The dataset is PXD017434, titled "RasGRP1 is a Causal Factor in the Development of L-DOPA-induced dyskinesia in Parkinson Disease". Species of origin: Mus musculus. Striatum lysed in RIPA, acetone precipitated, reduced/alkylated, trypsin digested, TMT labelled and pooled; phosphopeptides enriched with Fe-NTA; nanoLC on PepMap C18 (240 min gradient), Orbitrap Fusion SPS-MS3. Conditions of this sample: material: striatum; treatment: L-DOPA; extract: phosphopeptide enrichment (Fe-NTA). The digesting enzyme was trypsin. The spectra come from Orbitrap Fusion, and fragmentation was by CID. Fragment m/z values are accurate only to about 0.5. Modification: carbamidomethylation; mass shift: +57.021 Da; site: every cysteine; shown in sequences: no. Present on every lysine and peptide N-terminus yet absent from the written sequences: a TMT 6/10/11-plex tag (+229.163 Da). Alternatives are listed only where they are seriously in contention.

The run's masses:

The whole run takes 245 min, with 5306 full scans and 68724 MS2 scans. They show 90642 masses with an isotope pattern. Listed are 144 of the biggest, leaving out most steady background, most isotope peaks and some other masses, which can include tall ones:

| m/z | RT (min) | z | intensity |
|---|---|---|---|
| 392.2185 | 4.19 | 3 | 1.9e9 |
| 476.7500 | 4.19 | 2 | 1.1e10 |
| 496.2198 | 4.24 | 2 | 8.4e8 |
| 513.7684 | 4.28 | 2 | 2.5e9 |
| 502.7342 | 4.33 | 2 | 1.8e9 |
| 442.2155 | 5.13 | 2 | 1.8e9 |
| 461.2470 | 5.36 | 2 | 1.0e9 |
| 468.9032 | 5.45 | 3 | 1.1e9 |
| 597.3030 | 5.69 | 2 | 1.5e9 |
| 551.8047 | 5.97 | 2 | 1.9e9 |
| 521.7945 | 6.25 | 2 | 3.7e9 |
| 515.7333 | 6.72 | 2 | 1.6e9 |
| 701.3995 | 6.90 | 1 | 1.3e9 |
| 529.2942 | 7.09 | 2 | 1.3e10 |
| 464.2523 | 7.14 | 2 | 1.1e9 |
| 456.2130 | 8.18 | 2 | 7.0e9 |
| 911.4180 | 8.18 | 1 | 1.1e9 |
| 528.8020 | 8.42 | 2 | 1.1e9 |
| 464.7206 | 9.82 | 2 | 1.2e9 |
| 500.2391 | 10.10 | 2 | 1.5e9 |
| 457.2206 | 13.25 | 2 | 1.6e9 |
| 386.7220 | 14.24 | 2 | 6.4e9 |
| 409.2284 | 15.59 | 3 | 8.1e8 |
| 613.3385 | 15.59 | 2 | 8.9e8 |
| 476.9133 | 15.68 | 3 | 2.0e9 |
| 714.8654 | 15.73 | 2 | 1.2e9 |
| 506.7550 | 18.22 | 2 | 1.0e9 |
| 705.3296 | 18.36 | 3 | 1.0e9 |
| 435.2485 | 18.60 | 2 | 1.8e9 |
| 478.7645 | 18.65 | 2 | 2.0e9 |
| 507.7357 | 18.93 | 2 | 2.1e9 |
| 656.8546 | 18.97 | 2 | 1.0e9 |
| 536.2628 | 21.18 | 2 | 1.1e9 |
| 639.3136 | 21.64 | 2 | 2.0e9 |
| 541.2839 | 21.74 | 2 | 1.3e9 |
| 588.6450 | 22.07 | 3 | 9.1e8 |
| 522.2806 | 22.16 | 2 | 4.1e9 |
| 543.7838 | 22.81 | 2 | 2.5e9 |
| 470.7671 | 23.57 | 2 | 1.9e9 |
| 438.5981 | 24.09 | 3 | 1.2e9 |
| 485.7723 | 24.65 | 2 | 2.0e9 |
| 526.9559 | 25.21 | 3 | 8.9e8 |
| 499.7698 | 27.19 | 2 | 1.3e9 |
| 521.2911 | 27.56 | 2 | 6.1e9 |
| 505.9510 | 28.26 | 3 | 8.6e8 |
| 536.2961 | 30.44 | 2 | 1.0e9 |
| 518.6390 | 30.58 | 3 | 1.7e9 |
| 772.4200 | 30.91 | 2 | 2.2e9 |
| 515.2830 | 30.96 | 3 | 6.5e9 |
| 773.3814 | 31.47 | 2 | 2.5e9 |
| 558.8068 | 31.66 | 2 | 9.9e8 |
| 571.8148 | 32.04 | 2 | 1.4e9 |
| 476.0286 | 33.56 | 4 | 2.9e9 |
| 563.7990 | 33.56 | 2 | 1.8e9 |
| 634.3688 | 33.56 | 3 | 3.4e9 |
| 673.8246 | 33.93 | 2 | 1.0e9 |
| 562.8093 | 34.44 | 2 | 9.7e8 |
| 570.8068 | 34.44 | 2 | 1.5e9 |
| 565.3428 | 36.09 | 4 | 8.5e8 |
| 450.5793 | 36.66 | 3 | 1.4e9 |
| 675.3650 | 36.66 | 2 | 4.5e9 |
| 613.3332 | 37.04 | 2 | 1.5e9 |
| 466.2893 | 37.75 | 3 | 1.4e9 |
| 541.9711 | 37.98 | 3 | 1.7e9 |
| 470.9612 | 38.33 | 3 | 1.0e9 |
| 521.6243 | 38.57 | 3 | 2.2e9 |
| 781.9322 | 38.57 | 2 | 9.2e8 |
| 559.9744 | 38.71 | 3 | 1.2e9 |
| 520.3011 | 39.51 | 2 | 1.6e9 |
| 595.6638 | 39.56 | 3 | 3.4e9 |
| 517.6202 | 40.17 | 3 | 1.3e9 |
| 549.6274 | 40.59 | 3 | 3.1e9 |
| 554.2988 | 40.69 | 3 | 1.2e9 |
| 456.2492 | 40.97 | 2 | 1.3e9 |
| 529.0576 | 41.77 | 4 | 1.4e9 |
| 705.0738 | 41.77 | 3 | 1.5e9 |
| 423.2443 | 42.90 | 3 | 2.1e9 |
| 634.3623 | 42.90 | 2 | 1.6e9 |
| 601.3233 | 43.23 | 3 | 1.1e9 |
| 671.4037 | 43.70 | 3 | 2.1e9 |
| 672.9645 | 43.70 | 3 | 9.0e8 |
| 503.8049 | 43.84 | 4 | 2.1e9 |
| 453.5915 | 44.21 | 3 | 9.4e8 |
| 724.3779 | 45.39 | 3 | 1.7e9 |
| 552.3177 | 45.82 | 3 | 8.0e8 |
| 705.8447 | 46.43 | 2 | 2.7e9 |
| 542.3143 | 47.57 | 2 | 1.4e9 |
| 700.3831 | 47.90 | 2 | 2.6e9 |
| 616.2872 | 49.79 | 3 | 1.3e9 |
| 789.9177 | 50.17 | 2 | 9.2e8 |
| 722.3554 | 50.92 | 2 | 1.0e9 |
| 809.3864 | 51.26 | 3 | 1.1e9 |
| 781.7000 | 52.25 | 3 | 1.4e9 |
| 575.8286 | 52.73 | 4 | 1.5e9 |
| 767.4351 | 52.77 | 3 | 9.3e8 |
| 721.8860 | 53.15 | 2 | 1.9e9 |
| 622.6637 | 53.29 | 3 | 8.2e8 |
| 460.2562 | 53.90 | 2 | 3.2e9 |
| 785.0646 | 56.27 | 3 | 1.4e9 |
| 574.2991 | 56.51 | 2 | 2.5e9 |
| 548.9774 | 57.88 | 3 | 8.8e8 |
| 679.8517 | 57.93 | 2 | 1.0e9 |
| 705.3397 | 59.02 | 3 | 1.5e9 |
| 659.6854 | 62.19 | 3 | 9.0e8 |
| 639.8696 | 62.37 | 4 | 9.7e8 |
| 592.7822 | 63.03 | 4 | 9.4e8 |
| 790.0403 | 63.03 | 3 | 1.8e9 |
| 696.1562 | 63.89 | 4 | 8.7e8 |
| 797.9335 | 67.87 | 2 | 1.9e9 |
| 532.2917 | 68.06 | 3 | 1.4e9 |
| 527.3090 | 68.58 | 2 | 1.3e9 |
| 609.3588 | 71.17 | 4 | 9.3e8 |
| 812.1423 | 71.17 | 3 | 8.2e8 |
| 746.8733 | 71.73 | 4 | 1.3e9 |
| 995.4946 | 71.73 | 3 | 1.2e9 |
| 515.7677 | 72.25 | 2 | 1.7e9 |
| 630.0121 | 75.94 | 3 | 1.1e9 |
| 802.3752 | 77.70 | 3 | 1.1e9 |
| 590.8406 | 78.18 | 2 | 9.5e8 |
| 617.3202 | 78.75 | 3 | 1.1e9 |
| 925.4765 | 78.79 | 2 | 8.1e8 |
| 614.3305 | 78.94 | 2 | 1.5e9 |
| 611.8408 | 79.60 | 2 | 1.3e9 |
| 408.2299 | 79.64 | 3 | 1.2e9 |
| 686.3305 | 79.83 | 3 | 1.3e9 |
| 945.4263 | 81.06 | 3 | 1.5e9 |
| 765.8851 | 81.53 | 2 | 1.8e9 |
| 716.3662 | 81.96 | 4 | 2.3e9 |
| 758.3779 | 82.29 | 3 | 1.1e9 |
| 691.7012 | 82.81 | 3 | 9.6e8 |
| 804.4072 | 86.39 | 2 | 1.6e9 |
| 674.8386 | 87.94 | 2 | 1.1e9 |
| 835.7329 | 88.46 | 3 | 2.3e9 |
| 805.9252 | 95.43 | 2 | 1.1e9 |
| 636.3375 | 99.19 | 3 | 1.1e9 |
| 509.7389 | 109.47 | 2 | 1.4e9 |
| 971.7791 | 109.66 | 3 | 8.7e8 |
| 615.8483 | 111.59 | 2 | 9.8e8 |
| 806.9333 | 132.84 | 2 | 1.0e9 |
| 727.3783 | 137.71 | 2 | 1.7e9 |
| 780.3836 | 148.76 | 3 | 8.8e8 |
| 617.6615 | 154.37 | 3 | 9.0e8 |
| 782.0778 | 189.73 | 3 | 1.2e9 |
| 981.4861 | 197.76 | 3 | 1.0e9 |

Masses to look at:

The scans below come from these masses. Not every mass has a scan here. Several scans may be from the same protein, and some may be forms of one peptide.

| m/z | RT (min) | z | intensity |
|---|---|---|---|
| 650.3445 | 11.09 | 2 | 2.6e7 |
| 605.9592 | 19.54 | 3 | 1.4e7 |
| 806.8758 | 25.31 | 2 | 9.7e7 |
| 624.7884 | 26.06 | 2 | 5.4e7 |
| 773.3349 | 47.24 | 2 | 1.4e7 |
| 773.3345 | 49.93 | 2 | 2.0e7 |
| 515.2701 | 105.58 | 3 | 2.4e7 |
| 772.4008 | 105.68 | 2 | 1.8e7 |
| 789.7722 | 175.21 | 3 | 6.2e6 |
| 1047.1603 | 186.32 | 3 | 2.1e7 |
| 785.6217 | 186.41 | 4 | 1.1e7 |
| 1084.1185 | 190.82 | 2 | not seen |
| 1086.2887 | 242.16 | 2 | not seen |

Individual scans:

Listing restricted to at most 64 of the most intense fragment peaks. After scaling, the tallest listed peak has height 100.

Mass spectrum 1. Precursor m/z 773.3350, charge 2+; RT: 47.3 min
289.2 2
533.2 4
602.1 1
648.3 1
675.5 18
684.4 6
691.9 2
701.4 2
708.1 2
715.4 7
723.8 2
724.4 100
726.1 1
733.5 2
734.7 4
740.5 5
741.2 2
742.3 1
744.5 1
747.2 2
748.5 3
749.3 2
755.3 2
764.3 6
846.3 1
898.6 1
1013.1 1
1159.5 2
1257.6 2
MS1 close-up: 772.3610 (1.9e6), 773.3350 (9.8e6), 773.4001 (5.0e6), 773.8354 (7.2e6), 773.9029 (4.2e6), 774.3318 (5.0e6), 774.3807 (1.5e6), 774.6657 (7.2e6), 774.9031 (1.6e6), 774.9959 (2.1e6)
Peak identities: 533.2 is y5; 701.4 is b5-H3PO4; 724.4 is precursor-H3PO4++; 747.2 is y7; 764.3 is precursor-H2O++; 1159.5 is b9-H3PO4; 1257.6 is b9
Possible peptides:
* SS[+79.9663]ESVVDEDGGR - 35%
* SSES[+79.9663]VVDEDGGR - 30%
* S[+79.9663]SESVVDEDGGR - 25%

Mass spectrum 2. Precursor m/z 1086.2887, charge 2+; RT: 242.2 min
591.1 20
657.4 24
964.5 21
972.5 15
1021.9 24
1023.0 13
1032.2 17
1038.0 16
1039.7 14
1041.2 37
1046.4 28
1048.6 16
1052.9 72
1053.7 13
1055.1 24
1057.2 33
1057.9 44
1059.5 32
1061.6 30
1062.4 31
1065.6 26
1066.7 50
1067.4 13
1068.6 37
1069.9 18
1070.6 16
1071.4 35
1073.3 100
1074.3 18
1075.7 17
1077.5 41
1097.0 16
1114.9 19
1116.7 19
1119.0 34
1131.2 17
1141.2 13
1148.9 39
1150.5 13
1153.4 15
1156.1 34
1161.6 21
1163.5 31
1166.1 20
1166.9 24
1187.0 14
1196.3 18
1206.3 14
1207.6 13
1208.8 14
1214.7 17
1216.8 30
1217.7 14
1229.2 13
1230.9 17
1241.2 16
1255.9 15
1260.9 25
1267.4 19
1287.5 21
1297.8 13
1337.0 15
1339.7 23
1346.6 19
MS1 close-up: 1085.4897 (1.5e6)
Peak identities: none made
Possible peptides: no peptide assigned

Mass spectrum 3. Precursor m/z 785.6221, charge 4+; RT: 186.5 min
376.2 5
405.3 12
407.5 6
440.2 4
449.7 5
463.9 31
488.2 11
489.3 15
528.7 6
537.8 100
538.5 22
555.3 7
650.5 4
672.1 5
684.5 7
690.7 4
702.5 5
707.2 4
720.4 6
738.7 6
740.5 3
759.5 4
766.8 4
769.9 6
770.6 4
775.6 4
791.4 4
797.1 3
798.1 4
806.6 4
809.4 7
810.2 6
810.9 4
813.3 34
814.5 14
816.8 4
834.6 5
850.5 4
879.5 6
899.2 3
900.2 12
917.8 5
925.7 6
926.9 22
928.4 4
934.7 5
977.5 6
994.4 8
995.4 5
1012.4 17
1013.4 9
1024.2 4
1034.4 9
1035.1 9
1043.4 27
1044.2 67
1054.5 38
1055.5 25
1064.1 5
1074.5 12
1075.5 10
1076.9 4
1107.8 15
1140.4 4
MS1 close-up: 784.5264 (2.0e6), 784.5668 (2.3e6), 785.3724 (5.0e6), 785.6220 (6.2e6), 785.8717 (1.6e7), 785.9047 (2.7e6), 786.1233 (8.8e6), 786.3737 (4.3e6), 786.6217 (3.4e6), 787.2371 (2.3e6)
Peak identities: 405.3 is y7++; 463.9 is b6++; 488.2 is y4; 537.8 is y10++; 555.3 is b3; 684.5 is b4; 791.4 is y7-H2O; 809.4 is y7; 813.3 is b5; 814.5 is b5 isotope; 879.5 is y9-H3PO4; 977.5 is y9; 1034.4 is y19-H2O++; 1043.4 is y19++; 1054.5 is b7; 1055.5 is b7 isotope; 1074.5 is y10; 1075.5 is y10 isotope; 1107.8 is y20++
Possible peptides:
* DPLEEIQPLNDLDESQPPAPGS[+79.9663]PESR - 85%
* something else - 15%

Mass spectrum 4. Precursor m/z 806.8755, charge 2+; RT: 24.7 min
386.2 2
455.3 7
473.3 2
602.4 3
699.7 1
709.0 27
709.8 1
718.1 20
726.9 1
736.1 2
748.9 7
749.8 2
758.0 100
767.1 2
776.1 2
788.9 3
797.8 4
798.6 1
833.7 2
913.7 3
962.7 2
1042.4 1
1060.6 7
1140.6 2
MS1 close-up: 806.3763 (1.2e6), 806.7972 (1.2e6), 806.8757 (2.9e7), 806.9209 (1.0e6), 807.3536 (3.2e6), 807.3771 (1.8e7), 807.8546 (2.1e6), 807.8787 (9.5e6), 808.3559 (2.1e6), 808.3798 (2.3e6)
Peak identities: 455.3 is b2-H3PO4; 602.4 is y5; 758.0 is precursor-H3PO4++; 797.8 is precursor-H2O++; 913.7 is b6-H3PO4; 962.7 is y9-H3PO4; 1060.6 is y9
Possible peptides:
* RS[+79.9663]PPPS[+79.9663]PTTQR - 75%
* something else - 25%

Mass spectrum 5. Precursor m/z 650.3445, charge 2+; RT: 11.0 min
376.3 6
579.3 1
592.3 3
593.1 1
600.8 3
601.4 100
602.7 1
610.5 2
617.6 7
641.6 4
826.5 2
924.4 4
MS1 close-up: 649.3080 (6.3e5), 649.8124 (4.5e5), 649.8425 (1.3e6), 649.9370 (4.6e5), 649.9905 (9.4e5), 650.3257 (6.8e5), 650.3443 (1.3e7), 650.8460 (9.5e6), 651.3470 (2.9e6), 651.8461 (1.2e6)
Peak identities: 376.3 is y1; 601.4 is precursor-H3PO4++; 641.6 is precursor-H2O++; 826.5 is b6-H3PO4; 924.4 is b6
Possible peptides:
* RGQS[+79.9663]ADK - 60%
* something else - 40%

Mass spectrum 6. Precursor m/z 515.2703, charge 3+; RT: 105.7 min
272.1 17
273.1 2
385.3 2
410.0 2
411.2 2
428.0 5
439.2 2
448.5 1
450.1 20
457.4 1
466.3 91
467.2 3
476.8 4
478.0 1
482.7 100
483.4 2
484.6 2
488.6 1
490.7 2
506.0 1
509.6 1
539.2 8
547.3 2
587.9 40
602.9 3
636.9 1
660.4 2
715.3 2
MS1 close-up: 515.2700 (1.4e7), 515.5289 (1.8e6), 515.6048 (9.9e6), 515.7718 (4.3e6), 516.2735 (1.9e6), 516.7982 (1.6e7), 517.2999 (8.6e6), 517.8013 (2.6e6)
Peak identities: 272.1 is y2; 466.3 is b7-H2O++; 482.7 is precursor-H3PO4+++; 539.2 is b3; 587.9 is b9-H3PO4++
Possible peptides:
* AAS[+79.9663]ALLLRS[+79.9663]PR - 90%

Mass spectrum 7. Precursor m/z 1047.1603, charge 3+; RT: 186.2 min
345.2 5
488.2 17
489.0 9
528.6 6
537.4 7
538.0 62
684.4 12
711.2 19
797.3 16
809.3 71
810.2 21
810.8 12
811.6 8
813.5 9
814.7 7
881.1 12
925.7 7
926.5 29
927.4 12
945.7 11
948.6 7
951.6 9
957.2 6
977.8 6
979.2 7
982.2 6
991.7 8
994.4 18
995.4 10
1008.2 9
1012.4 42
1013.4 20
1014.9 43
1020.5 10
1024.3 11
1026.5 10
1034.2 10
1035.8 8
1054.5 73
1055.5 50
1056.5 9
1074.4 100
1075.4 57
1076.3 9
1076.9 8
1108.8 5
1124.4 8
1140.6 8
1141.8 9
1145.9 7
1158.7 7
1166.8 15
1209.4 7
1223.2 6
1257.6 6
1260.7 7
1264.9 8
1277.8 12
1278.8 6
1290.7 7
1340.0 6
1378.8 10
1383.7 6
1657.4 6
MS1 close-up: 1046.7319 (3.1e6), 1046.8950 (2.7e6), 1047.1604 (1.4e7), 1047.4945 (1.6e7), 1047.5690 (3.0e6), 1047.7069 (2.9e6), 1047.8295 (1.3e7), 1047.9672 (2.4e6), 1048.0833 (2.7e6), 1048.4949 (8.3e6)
Same neutral mass as scan 3, at another charge and at about the same time. Shared peaks include scan 3's b4, b5, b7, y4, y7, y10 and y10++.
Peak identities: 345.2 is b1; 488.2 is y4; 537.4 is b3-H2O; 538.0 is y10++; 684.4 is b4; 809.3 is y7; 810.2 is y7 isotope; 813.5 is b5; 926.5 is b6; 927.4 is b6 isotope; 994.4 is y19-H3PO4++; 1014.9 is precursor-H3PO4+++; 1026.5 is a7; 1054.5 is b7; 1055.5 is b7 isotope; 1074.4 is y10; 1075.4 is y10 isotope; 1277.8 is b22-H3PO4++; 1378.8 is b10
Possible peptides:
* DPLEEIQPLNDLDESQPPAPGS[+79.9663]PESR - 90%

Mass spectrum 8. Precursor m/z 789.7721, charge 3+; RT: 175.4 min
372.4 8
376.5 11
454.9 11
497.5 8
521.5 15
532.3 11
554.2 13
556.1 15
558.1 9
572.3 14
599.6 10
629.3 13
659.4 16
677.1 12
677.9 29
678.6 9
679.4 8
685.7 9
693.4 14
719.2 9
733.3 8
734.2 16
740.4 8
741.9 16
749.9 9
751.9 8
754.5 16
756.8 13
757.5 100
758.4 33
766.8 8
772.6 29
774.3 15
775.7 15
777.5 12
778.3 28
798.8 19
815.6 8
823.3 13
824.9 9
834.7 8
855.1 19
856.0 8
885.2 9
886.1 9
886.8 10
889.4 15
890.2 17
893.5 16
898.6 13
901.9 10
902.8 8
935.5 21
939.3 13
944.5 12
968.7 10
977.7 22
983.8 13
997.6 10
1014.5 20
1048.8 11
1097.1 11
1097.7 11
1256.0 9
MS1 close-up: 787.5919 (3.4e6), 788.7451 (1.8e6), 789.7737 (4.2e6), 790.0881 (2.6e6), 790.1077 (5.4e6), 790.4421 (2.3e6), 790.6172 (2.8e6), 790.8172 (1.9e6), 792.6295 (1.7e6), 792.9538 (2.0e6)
Peak identities: 372.4 is b3-H3PO4++; 521.5 is b5++; 572.3 is y6; 659.4 is y7; 677.9 is b8++; 741.9 is b9++; 754.5 is y8-H2O; 757.5 is precursor-H3PO4+++; 772.6 is y8; 798.8 is b10++ or y16-H3PO4++; 855.1 is b11++; 898.6 is b12++; 1097.1 is b17++
Possible peptides:
* SKS[+79.9663]EASLLQLLSGTPAAR - 65%
* SKSEAS[+79.9663]LLQLLSGTPAAR - 20%
* S[+79.9663]KSEASLLQLLSGTPAAR - 15%

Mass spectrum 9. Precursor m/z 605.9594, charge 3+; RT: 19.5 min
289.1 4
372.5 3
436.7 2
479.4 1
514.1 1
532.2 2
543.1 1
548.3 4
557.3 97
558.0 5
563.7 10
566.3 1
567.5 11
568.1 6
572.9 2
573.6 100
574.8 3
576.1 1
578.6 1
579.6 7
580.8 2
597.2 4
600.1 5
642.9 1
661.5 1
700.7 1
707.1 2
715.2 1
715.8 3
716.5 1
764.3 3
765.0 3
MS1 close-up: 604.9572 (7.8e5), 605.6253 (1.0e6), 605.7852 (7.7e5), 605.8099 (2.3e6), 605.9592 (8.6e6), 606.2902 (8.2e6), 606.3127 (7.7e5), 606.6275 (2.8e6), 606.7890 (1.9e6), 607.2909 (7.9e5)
Peak identities: 289.1 is y3; 372.5 is b3-H3PO4++; 573.6 is precursor-H3PO4+++; 600.1 is precursor-H2O+++; 715.8 is b9-H3PO4++; 764.3 is b9++
Possible peptides:
* KSS[+79.9663]EGQEQDGGR - 65%
* KS[+79.9663]SEGQEQDGGR - 35%

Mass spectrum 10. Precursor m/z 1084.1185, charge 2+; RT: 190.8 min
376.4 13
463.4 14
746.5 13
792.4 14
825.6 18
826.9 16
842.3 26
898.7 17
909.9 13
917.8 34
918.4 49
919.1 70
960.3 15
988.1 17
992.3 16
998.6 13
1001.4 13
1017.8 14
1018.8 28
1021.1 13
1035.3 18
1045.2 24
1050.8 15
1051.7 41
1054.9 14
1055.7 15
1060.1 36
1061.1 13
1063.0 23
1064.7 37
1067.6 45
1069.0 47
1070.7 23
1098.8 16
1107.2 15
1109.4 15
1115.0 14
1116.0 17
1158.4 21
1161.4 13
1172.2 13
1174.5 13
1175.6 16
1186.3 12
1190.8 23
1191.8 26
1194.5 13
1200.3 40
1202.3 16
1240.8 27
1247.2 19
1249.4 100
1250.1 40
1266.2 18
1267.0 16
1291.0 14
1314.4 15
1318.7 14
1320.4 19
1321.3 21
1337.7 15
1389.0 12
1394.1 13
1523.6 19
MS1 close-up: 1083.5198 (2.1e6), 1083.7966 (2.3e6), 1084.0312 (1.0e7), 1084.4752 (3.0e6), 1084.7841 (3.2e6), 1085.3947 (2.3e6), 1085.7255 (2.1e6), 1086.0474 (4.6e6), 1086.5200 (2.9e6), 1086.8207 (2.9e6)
Peak identities: none made
Possible peptides: no confident match

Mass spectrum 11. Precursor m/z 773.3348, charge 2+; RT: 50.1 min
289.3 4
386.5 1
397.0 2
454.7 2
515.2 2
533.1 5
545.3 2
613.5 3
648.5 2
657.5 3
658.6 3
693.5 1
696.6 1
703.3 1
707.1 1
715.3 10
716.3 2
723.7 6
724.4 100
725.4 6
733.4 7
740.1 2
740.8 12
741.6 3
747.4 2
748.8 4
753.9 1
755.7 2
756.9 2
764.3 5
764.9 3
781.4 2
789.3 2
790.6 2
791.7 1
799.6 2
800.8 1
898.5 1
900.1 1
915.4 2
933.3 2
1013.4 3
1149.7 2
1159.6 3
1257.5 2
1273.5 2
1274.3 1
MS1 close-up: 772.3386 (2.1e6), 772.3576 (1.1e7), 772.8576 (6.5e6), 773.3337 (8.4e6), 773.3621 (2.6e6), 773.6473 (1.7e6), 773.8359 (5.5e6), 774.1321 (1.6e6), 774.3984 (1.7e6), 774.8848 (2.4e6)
Peak identities: 289.3 is y3; 533.1 is y5; 613.5 is b3; 724.4 is precursor-H3PO4++; 747.4 is y7; 933.3 is y9; 1013.4 is b7; 1149.7 is y11; 1159.6 is b9-H3PO4; 1257.5 is b9
Possible peptides:
* S[+79.9663]SESVVDEDGGR - 85%
* SS[+79.9663]ESVVDEDGGR - 15%

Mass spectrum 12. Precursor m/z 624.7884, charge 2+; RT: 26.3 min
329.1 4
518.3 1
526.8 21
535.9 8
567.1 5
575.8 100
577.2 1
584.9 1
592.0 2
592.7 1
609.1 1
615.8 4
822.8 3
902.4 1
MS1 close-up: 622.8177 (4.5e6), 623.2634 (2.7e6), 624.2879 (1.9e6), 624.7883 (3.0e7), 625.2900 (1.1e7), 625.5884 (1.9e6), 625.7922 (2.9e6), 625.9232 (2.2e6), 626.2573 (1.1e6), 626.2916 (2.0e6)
Peak identities: 329.1 is y3; 575.8 is precursor-H3PO4++; 615.8 is precursor-H2O++; 902.4 is b5-H2O
Possible peptides:
* S[+79.9663]RSLS[+79.9663]PGR - 45%
* SRS[+79.9663]LS[+79.9663]PGR - 40%
* S[+79.9663]RS[+79.9663]LSPGR - 5%

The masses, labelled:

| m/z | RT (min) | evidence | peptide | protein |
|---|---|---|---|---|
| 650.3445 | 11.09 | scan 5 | RGQS[+79.9663]ADK (uncertain) | Mast3, if the peptide is right |
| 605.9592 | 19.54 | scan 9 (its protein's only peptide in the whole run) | KSS[+79.9663]EGQEQDGGR (site uncertain) | Unc80 (rests on one peptide) |
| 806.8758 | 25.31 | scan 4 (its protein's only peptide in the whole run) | RS[+79.9663]PPPS[+79.9663]PTTQR (uncertain) | Dnm3, if the peptide is right (rests on one peptide) |
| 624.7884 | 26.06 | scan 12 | S[+79.9663]RSLS[+79.9663]PGR (site uncertain) | Mast3 (or a close relative) |
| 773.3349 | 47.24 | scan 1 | SS[+79.9663]ESVVDEDGGR (site uncertain) | Mast3 |
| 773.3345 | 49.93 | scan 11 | S[+79.9663]SESVVDEDGGR (site uncertain) | Mast3 |
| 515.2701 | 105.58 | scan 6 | AAS[+79.9663]ALLLRS[+79.9663]PR | Iscu |
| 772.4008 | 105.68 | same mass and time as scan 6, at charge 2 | AAS[+79.9663]ALLLRS[+79.9663]PR | Iscu |
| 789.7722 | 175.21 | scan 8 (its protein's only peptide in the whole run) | SKS[+79.9663]EASLLQLLSGTPAAR (site uncertain) | Plekhg5 (rests on one peptide) |
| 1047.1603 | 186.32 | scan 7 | DPLEEIQPLNDLDESQPPAPGS[+79.9663]PESR | Mast3 |
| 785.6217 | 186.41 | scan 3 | DPLEEIQPLNDLDESQPPAPGS[+79.9663]PESR | Mast3 |
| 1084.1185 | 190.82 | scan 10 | unknown | - |
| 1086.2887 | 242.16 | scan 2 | unknown | - |

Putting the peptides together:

- Scans 1, 3, 7, 11 and 12: 3 peptides of Microtubule-associated serine/threonine-protein kinase 3 (Mast3, Q3U214). These scans cover residues 156-167, 175-182 and 349-374 of its 1321 residues. 1 of the peptides could also come from a close relative. Scan 5 may belong here too.